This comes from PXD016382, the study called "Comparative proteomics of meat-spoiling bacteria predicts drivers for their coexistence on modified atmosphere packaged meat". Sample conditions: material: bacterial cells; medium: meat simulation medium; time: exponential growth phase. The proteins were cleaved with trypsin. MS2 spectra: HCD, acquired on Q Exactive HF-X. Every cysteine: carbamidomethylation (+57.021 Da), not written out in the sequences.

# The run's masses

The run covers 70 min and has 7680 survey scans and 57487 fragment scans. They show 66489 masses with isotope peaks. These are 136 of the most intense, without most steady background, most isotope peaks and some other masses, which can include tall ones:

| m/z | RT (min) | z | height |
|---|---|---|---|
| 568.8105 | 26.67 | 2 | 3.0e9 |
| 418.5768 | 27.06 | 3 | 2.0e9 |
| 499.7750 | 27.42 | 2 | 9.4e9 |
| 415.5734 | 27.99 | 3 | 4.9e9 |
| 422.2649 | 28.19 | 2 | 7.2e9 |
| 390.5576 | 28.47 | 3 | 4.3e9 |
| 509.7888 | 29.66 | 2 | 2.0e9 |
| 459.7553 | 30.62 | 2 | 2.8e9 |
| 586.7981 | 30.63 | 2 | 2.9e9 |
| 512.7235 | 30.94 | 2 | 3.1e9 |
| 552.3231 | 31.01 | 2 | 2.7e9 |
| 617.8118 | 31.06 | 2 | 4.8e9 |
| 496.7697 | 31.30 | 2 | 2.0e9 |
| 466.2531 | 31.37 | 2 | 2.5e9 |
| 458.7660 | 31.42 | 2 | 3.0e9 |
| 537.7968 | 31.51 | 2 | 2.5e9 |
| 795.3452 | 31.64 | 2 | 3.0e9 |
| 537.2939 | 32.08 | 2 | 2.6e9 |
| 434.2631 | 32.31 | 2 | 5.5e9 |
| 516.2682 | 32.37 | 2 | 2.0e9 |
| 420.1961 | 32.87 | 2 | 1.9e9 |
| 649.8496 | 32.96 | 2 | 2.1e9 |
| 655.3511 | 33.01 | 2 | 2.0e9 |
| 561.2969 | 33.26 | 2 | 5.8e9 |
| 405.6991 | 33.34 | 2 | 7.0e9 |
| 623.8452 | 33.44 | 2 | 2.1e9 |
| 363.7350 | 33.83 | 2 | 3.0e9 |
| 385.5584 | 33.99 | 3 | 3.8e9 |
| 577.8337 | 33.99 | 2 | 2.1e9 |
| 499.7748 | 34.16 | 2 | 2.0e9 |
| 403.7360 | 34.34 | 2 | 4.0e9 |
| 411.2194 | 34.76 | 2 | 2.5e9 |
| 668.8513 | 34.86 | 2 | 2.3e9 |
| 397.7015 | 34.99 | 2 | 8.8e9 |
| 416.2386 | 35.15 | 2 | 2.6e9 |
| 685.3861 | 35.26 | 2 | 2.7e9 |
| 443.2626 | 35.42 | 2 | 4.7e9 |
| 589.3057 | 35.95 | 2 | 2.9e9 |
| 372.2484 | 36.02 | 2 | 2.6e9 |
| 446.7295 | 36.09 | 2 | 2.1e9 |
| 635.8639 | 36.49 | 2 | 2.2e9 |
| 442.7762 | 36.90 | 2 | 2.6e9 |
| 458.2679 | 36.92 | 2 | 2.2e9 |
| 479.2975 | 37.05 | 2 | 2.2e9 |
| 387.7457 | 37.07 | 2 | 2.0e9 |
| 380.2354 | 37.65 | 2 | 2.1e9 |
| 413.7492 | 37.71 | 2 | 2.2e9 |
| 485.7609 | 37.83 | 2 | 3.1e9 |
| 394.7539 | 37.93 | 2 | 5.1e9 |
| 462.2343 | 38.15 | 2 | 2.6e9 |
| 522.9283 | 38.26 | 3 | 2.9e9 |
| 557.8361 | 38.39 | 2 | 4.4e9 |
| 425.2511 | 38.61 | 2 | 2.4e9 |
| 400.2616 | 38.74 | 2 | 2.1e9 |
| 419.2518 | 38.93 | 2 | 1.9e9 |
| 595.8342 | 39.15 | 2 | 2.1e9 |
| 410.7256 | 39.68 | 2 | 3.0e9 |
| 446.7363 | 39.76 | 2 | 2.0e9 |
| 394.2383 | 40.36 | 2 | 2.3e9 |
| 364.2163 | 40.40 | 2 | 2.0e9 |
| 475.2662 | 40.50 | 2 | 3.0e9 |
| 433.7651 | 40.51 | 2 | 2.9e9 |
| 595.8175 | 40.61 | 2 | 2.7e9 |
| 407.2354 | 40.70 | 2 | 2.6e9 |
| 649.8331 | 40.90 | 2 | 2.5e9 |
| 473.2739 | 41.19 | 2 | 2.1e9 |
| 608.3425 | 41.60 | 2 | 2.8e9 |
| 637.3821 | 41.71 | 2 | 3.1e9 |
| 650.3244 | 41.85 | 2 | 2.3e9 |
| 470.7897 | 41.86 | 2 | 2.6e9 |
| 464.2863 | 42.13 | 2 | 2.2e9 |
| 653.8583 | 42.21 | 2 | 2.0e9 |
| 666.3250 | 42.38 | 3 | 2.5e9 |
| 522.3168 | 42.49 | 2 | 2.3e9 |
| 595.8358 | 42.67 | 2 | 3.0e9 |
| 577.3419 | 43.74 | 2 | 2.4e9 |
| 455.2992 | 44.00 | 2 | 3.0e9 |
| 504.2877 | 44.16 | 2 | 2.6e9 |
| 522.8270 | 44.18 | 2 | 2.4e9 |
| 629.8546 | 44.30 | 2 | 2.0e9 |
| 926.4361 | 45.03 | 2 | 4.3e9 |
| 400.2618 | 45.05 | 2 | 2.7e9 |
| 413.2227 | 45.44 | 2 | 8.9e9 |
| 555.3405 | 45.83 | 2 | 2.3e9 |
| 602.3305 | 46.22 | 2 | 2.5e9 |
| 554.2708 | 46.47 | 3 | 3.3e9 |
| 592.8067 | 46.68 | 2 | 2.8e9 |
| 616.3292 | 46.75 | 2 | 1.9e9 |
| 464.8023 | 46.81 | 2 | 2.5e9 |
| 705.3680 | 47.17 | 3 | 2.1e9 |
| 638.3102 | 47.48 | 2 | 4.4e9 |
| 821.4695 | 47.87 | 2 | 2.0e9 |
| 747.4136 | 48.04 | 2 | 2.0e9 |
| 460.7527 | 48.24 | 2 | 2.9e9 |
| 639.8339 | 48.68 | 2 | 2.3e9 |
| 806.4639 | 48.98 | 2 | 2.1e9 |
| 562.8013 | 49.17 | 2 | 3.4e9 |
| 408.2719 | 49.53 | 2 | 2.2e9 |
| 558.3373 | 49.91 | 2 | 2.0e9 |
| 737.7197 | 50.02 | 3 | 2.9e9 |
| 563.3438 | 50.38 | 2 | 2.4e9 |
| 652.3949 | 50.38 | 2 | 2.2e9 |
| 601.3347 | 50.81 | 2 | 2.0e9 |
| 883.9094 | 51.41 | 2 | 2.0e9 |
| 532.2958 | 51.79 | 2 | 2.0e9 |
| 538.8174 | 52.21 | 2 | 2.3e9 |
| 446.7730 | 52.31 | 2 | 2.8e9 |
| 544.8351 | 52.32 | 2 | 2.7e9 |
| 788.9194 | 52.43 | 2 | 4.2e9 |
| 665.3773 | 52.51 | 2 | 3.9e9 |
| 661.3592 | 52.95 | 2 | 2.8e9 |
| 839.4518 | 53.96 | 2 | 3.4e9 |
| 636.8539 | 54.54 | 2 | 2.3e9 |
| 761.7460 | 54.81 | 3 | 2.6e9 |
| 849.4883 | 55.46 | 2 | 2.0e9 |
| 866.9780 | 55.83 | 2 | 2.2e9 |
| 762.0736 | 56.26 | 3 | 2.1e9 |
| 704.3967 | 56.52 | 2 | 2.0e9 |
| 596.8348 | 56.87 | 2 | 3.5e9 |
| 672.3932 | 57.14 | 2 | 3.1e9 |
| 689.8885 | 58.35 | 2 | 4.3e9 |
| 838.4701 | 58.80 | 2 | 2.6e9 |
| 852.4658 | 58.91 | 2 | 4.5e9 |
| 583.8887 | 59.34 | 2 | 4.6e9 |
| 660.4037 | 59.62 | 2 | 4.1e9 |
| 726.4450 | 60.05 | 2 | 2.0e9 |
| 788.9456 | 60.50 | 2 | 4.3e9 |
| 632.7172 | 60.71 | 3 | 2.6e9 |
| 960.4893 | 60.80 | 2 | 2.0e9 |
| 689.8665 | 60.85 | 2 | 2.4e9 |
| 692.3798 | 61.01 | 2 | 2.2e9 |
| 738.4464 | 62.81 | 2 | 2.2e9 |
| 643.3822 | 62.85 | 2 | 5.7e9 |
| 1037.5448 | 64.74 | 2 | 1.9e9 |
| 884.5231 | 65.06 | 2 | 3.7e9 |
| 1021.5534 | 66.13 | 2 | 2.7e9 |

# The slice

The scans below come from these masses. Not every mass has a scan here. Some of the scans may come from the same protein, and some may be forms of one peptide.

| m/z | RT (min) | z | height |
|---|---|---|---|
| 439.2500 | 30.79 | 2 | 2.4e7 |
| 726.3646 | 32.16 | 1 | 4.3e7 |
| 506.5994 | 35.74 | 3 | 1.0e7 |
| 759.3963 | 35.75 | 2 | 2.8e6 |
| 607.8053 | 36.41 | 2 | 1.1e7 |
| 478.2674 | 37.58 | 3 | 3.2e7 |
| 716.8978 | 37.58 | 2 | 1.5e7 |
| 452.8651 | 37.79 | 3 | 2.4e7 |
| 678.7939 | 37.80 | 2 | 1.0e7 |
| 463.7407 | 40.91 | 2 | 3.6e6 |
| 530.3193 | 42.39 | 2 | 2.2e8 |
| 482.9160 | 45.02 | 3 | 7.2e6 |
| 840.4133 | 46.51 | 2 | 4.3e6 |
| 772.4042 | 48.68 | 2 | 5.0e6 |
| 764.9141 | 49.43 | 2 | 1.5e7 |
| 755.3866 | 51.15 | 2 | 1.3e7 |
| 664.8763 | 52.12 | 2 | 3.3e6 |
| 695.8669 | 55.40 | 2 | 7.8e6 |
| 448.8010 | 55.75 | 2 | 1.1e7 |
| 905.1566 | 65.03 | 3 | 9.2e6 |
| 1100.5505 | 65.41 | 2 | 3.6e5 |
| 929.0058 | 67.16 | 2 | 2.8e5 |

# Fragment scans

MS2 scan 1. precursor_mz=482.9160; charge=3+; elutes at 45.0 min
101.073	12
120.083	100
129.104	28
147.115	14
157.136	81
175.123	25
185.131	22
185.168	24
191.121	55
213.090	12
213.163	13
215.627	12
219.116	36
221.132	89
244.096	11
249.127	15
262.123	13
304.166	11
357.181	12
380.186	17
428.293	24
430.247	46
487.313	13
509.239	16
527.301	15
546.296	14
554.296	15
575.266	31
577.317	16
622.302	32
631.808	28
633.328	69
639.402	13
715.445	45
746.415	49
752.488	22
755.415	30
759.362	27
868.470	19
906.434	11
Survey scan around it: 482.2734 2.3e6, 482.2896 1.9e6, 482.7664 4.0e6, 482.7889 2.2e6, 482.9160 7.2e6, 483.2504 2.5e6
Explained peaks: y1 at 175.123, y2 at 304.166, y5 at 622.302, y6 at 759.362, y6²⁺ at 380.186, y7 at 906.434, y9²⁺ at 575.266, y10²⁺ at 631.808, b2 at 185.131, y8-NH3²⁺ at 509.239, a2 at 157.136, internal IDQ at 357.181, immonium Q at 101.073, immonium F at 120.083
Peptide call: ALIDQFHGNFER, 99%
From: MarR family transcriptional regulator (BTBSAS_10050, A0A1D2LLG5)

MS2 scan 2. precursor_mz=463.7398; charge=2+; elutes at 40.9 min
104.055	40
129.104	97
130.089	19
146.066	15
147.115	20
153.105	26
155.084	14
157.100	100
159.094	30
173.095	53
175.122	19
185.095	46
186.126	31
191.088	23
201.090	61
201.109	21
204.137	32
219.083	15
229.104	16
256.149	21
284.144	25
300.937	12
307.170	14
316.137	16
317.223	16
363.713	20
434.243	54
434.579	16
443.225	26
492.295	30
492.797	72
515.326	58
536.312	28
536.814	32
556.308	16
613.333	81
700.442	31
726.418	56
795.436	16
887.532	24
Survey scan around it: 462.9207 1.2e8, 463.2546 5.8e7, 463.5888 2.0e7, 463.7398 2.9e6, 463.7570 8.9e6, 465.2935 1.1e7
Explained peaks: y1 at 147.115, y7 at 795.436, b2 at 219.083, y1-NH3 at 130.089, a2 at 191.088, immonium M at 104.055
Peptide call: MSVAYLDK, 90%
From: Probable septum site-determining protein MinC (minC, A0A291KD65)

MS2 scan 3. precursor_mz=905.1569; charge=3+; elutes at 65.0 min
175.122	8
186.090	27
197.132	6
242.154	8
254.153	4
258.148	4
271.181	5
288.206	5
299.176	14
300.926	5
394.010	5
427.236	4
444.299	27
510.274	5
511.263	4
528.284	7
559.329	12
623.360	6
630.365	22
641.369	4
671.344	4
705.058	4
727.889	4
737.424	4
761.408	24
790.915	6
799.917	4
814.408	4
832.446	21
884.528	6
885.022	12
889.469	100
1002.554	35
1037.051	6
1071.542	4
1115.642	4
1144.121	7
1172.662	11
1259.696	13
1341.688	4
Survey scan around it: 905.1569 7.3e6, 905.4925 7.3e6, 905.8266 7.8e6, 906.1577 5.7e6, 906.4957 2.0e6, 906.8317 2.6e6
Explained peaks: y1 at 175.122, y2 at 288.206, y4 at 444.299, y5 at 559.329, y6 at 630.365, y7 at 761.408, y8 at 832.446, y9 at 889.469, y10 at 1002.554, y11 at 1115.642, y12 at 1172.662, y13 at 1259.696, y20²⁺ at 1037.051, y22²⁺ at 1144.121, b2 at 186.090, b3 at 299.176, b4 at 427.236, b5 at 528.284, b6 at 641.369, b12 at 1341.688, b12²⁺ at 671.344, b13²⁺ at 727.889, b15²⁺ at 799.917, b5-H2O at 510.274, b5-NH3 at 511.263, b6-H2O at 623.360, b15-H2O²⁺ at 790.915, a3 at 271.181, internal IQ at 242.154, internal EK at 258.148
Peptide call: ANIQTIEAEKDQLSGLLGAMADGVIR, 99%
From: histidine kinase (CNY62_09750, A0A1D2KP12)

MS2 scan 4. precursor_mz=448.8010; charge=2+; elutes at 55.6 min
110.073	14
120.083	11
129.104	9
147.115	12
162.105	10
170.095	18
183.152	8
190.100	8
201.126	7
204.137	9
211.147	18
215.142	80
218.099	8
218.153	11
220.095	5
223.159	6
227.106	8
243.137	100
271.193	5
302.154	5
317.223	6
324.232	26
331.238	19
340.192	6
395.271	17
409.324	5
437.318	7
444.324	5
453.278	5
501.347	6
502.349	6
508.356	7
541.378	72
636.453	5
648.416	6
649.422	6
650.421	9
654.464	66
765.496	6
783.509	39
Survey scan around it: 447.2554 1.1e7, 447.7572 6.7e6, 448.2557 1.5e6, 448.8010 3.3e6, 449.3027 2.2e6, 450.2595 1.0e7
Explained peaks: y1 at 147.115, y2 at 218.153, y3 at 331.238, y4 at 444.324, y5 at 541.378, y5²⁺ at 271.193, y6 at 654.464, y7 at 783.509, b2 at 243.137, b4 at 453.278, y1-H2O at 129.104, y2-NH3 at 201.126, y7-H2O at 765.496, a2 at 215.142, internal LP-CO at 183.152, internal LP at 211.147, internal LPL at 324.232, internal ELP at 340.192, internal PLLA at 395.271, internal LPLL at 437.318
Peptide call: IELPLLAK, 99%
From: histidine kinase (CNY62_09750, A0A1D2KP12)

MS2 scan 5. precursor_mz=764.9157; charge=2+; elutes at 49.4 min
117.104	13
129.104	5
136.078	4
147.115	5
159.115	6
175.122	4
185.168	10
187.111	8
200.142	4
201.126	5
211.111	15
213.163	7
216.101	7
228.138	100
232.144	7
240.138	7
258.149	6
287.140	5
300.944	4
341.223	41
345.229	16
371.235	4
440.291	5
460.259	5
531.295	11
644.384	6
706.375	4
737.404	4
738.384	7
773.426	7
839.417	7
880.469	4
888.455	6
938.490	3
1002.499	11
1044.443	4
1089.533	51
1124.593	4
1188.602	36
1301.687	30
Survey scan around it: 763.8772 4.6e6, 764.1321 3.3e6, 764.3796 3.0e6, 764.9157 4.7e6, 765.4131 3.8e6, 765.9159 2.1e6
Explained peaks: y1 at 175.122, y2 at 232.144, y3 at 345.229, y4 at 460.259, y5 at 531.295, y6 at 644.384, y7 at 773.426, y8 at 888.455, y9 at 1002.499, y10 at 1089.533, y11 at 1188.602, y12 at 1301.687, b2 at 228.138, b3 at 341.223, b4 at 440.291, y13-H2O²⁺ at 706.375, b2-NH3 at 211.111, b7-H2O at 738.384, a2 at 200.142, internal VS-CO at 159.115, internal IV-CO at 185.168, internal VS at 187.111, internal IV at 213.163
Peptide call: VQIVSNDEIADLGR, 99%
From: histidine kinase (CNY62_09750, A0A1D2KP12)

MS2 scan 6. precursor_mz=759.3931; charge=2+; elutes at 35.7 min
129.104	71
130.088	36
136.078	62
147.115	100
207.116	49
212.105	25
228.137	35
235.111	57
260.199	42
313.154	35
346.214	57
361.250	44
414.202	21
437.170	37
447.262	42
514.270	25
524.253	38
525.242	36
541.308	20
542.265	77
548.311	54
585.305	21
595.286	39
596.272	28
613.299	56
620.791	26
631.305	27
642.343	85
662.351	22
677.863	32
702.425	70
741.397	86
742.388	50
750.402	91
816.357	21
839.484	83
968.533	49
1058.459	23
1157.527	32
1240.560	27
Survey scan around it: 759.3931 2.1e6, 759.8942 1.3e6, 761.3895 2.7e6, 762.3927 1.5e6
Explained peaks: y1 at 147.115, y2 at 260.199, y3 at 361.250, y7 at 702.425, y8 at 839.484, y9 at 968.533, y10²⁺ at 541.308, y12²⁺ at 642.343, y13²⁺ at 677.863, b2 at 235.111, b4 at 437.170, b7 at 816.357, b10 at 1058.459, b11 at 1157.527, y1-H2O at 129.104, y1-NH3 at 130.088, b12-H2O at 1240.560, b12-H2O²⁺ at 620.791, a2 at 207.116, precursor-H2O²⁺ at 750.402, internal QV at 228.137, immonium Y at 136.078
Peptide call: YASDLEHGGQVTIK, 99%
From: histidine kinase (CNY62_09750, A0A1D2KP12)

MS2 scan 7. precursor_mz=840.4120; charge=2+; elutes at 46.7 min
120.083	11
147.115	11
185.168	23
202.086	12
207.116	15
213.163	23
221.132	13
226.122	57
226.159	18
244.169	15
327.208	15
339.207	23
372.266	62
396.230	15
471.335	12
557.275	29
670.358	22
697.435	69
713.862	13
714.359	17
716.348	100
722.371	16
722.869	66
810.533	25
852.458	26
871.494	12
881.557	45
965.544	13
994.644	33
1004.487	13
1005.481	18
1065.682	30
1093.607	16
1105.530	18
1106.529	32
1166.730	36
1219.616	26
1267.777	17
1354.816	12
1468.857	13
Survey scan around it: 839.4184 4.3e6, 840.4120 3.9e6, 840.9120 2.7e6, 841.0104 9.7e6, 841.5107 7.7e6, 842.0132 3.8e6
Explained peaks: y1 at 147.115, y7 at 557.275, y8 at 670.358, y15²⁺ at 716.348, b10-H2O at 1105.530, a2 at 221.132, immonium F at 120.083
Peptide call: FTPGNCYGLIGAN[Ammonia-loss]GAGK, 30%; else other, 70%
From: ABC transporter ATP-binding protein (ykpA, A0A1D2KY73), if the peptide is right

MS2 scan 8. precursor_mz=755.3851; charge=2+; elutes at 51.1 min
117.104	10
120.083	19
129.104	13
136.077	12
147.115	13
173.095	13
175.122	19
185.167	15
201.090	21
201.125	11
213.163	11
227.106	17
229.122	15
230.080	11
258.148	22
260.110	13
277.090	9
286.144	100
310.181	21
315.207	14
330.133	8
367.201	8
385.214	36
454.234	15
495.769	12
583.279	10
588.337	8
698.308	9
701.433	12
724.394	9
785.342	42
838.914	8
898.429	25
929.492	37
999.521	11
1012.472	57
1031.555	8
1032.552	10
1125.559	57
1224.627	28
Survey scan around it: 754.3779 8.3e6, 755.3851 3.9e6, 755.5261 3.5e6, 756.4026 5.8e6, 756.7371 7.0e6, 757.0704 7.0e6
Explained peaks: y1 at 147.115, y2 at 310.181, y3 at 367.201, y4 at 454.234, y5 at 583.279, y6 at 698.308, y7 at 785.342, y8 at 898.429, y9 at 1012.472, y10 at 1125.559, y11 at 1224.627, b3 at 286.144, b4 at 385.214, y1-H2O at 129.104, a3 at 258.148, internal IV-CO at 185.167, internal LS at 201.125, internal IV at 213.163, immonium Y at 136.077
Peptide call: DGIVLNLSDESGYK, 99%
From: Probable septum site-determining protein MinC (minC, A0A291KD65)

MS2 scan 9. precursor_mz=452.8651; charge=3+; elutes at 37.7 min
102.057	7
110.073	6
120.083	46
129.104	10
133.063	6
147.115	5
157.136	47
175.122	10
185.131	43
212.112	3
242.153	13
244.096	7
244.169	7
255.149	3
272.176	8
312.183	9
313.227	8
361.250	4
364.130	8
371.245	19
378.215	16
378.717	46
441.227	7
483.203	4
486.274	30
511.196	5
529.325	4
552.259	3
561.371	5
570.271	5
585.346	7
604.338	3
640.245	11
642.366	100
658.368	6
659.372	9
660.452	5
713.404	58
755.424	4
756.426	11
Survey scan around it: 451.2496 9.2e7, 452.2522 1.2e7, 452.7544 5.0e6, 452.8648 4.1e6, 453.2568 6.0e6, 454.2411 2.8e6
Explained peaks: y1 at 175.122, y2 at 312.183, y3 at 441.227, y4 at 570.271, b3 at 364.130, b4 at 511.196, b5 at 640.245, y3-H2O²⁺ at 212.112, y4-H2O at 552.259, a4 at 483.203, immonium E at 102.057, immonium H at 110.073, immonium F at 120.083
Peptide call: [Gln->pyro-Glu]-QDHFEFEEHR, 99%
From: ABC transporter ATP-binding protein (ykpA, A0A1D2KY73)

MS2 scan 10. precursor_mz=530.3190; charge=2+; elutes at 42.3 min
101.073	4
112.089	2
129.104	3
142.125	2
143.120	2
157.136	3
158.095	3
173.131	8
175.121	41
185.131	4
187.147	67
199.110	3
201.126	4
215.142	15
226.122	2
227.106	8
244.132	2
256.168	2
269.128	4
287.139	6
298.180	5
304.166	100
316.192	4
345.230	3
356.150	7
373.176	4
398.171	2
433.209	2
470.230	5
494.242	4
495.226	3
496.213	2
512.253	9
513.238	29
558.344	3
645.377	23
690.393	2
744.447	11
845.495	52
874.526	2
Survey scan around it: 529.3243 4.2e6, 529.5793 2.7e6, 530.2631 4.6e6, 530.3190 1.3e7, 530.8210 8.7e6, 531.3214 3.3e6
Explained peaks: y1 at 175.121, y3 at 345.230, y5 at 558.344, y6 at 645.377, y7 at 744.447, y8 at 845.495, b2 at 215.142, b3 at 316.192, y1-NH3 at 158.095, b3-H2O at 298.180, a2 at 187.147, internal TV-CO at 173.131, internal TV at 201.126, immonium R-NH3 at 112.089
Peptide call: TITVSNVGLR, 99%
From: ABC transporter ATP-binding protein (ykpA, A0A1D2KY73)

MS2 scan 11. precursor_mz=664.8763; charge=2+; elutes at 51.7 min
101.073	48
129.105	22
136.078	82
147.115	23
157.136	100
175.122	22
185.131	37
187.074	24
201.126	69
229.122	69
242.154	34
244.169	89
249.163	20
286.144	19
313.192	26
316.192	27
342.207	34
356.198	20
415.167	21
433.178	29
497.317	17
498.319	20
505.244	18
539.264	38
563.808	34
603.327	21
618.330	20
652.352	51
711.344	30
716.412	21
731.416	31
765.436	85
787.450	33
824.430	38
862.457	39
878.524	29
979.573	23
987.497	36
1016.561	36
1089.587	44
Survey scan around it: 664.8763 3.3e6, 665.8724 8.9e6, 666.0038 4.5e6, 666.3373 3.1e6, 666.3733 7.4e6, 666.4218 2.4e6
Explained peaks: y1 at 147.115, y2 at 244.169, y5 at 603.327, y6 at 716.412, y7 at 787.450, y9 at 1016.561, b2 at 185.131, b3 at 313.192, y1-H2O at 129.105, y10-H2O²⁺ at 563.808, b8-NH3 at 824.430, a2 at 157.136, immonium Q at 101.073
Peptide call: AIQTQALDMLPK, 99%
From: histidine kinase (CNY62_09750, A0A1D2KP12)

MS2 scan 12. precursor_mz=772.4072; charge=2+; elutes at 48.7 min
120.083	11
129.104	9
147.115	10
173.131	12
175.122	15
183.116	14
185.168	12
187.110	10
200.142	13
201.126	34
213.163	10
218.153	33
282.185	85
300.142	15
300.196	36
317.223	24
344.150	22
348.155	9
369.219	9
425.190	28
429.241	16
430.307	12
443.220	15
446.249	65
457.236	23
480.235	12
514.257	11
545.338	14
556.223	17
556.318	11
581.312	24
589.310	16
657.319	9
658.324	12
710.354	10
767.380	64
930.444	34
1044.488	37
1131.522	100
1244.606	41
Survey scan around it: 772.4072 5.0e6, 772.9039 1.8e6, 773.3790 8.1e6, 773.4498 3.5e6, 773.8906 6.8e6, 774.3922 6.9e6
Explained peaks: y1 at 175.122, y5 at 581.312, y6 at 710.354, y7 at 767.380, y8 at 930.444, y9 at 1044.488, y10 at 1131.522, y11 at 1244.606, b2 at 201.126, b3 at 300.196, b2-H2O at 183.116, b3-H2O at 282.185, a2 at 173.131, internal VL-CO at 185.168, internal SV at 187.110, internal VL at 213.163, immonium F at 120.083
Peptide call: ISVLSNYGEGTTFR, 90%
From: histidine kinase (CNY62_09750, A0A1D2KP12)

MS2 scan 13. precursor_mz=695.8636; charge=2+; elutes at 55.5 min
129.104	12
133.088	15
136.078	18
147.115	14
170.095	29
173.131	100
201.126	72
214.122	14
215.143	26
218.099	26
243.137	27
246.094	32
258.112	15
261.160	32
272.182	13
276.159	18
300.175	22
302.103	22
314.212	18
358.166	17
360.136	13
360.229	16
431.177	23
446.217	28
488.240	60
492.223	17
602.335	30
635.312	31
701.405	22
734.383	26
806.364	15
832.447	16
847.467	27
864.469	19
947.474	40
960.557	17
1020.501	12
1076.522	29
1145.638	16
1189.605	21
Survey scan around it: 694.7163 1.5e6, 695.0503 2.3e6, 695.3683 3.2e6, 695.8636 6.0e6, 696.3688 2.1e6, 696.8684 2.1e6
Explained peaks: y1 at 147.115, y2 at 276.159, y4 at 488.240, y5 at 635.312, y6 at 734.383, y7 at 847.467, y8 at 960.557, y10 at 1145.638, b2 at 246.094, b3 at 360.136, b4 at 431.177, y1-H2O at 129.104, a2 at 218.099
Peptide call: NMNALIVFPDEK, 99%
From: histidine kinase (CNY62_09750, A0A1D2KP12)

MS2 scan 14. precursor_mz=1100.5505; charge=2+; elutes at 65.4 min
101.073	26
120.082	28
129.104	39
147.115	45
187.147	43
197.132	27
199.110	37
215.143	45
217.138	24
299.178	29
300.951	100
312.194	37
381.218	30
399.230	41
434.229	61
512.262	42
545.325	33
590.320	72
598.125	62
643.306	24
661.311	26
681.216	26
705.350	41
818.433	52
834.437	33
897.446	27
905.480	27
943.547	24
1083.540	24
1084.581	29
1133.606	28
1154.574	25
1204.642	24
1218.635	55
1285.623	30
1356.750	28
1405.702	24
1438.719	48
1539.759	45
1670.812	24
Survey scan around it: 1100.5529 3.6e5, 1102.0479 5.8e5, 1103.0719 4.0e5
Explained peaks: y1 at 147.115, y4 at 434.229, y6 at 590.320, y7 at 705.350, y8 at 818.433, y12 at 1218.635, y14 at 1438.719, y15 at 1539.759, y16 at 1670.812, b2 at 199.110, b3 at 312.194, b4 at 399.230, b6 at 661.311, y1-H2O at 129.104, b4-H2O at 381.218, b5-H2O at 512.262, b6-H2O at 643.306
Peptide call: TPLSMMTGYSEAIIDGVAESK, 99%
From: histidine kinase (CNY62_09750, A0A1D2KP12)

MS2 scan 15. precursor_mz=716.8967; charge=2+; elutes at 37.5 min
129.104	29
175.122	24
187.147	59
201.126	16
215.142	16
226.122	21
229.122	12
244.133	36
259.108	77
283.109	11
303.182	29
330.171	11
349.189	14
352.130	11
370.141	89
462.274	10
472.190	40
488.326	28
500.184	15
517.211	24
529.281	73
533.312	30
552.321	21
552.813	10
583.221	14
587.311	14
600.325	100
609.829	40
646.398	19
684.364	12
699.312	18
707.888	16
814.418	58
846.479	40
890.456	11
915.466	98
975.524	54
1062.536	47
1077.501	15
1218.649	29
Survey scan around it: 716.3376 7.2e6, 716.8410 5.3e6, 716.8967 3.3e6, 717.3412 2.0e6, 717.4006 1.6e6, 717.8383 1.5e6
Explained peaks: y1 at 175.122, y3 at 349.189, y4 at 462.274, y5 at 533.312, y6 at 646.398, y8 at 846.479, y9 at 975.524, y11 at 1218.649, y11²⁺ at 609.829, b2 at 215.142, b3 at 330.171, b5 at 587.311, a2 at 187.147, precursor-H2O²⁺ at 707.888
Peptide call: TIDKEEAIALSSR, 99%
From: Probable septum site-determining protein MinC (minC, A0A291KD65)

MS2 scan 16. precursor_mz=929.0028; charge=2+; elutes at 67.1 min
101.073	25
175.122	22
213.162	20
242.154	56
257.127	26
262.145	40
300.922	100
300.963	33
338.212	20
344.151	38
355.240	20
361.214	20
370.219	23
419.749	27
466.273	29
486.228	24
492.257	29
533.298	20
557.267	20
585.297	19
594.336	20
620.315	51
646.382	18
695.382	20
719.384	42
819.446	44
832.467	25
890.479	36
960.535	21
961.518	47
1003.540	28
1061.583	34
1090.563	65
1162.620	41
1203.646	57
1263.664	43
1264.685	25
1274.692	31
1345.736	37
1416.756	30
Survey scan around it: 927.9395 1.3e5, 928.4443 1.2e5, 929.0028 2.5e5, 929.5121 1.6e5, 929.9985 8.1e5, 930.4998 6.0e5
Explained peaks: y2 at 262.145, y3 at 361.214, y4 at 492.257, y5 at 620.315, y6 at 719.384, y7 at 832.467, y8 at 960.535, y9 at 1061.583, y10 at 1162.620, y11 at 1263.664, b3 at 338.212, b4 at 466.273, b5 at 594.336, b6 at 695.382, internal LLQ at 355.240, immonium Q at 101.073
Peptide call: [Gln->pyro-Glu]-QLLQQTTTQIVQMVDK, 99%
From: histidine kinase (CNY62_09750, A0A1D2KP12)
Probably mixed in: VDEVAAAIEAAGMTIIER (2+), giving y1 at 175.122, b3 at 344.151, b6 at 585.297, y7 at 819.446, y12 at 1274.692, y13 at 1345.736

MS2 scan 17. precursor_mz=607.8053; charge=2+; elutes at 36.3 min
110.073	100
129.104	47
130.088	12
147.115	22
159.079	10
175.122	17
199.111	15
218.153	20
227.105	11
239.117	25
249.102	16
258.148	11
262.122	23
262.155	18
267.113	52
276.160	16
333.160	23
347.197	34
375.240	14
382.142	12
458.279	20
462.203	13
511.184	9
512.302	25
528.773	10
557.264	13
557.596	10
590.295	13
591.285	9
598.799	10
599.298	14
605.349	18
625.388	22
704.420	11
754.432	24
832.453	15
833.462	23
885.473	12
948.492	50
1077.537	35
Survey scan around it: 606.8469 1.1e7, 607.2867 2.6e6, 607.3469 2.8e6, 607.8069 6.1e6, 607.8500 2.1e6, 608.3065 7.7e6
Explained peaks: y1 at 175.122, y2 at 262.155, y4 at 458.279, y5 at 605.349, y6 at 704.420, y7 at 833.462, y8 at 948.492, y9 at 1077.537, b2 at 267.113, b3 at 382.142, b4 at 511.184, b2-H2O at 249.102, a2 at 239.117, precursor-H2O²⁺ at 598.799, immonium H at 110.073, precursor-H2O²⁺ 13C at 599.298
Peptide call: HEDEVFPVSR, 99%
From: Probable septum site-determining protein MinC (minC, A0A291KD65)

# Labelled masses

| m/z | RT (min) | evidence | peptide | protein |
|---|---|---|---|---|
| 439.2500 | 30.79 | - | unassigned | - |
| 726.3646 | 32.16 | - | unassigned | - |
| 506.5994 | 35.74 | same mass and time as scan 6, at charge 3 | YASDLEHGGQVTIK | histidine kinase (A0A1D2KP12) |
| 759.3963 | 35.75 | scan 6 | YASDLEHGGQVTIK | histidine kinase (A0A1D2KP12) |
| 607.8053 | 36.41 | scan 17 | HEDEVFPVSR | minC |
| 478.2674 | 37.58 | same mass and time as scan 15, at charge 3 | TIDKEEAIALSSR | minC |
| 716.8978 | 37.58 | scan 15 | TIDKEEAIALSSR | minC |
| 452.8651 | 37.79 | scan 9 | [Gln->pyro-Glu]-QDHFEFEEHR | ykpA |
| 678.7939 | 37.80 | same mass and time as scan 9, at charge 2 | [Gln->pyro-Glu]-QDHFEFEEHR | ykpA |
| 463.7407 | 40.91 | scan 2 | MSVAYLDK | minC |
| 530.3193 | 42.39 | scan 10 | TITVSNVGLR | ykpA |
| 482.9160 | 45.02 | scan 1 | ALIDQFHGNFER | MarR family transcriptional regulator (A0A1D2LLG5) |
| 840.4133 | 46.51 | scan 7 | FTPGNCYGLIGAN[Ammonia-loss]GAGK (only a guess) | ykpA, if the peptide is right |
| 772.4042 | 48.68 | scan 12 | ISVLSNYGEGTTFR | histidine kinase (A0A1D2KP12) |
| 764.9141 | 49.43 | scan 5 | VQIVSNDEIADLGR | histidine kinase (A0A1D2KP12) |
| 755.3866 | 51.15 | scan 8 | DGIVLNLSDESGYK | minC |
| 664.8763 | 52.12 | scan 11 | AIQTQALDMLPK | histidine kinase (A0A1D2KP12) |
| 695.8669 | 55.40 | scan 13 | NMNALIVFPDEK | histidine kinase (A0A1D2KP12) |
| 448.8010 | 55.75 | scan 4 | IELPLLAK | histidine kinase (A0A1D2KP12) |
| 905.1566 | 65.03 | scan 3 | ANIQTIEAEKDQLSGLLGAMADGVIR | histidine kinase (A0A1D2KP12) |
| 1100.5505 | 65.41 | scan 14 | TPLSMMTGYSEAIIDGVAESK | histidine kinase (A0A1D2KP12) |
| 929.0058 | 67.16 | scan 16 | [Gln->pyro-Glu]-QLLQQTTTQIVQMVDK | histidine kinase (A0A1D2KP12) |

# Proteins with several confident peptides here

- Scans 2, 8, 15 and 17: 4 peptides of Probable septum site-determining protein MinC (minC, A0A291KD65). These scans cover residues 14-27, 101-110 and 182-202 of its 228 residues.
- Scans 3, 4, 5, 6, 11, 12, 13, 14 and 16: 9 peptides of histidine kinase (CNY62_09750, A0A1D2KP12). These scans cover residues 45-60, 66-89, 220-233, 244-269, 377-397, 495-508 and 572-593 of its 603 residues.
- Scans 9 and 10: 2 peptides of ABC transporter ATP-binding protein (ykpA, A0A1D2KY73). These scans cover residues 2-11 and 72-81 of its 529 residues. Scan 7 may belong here too.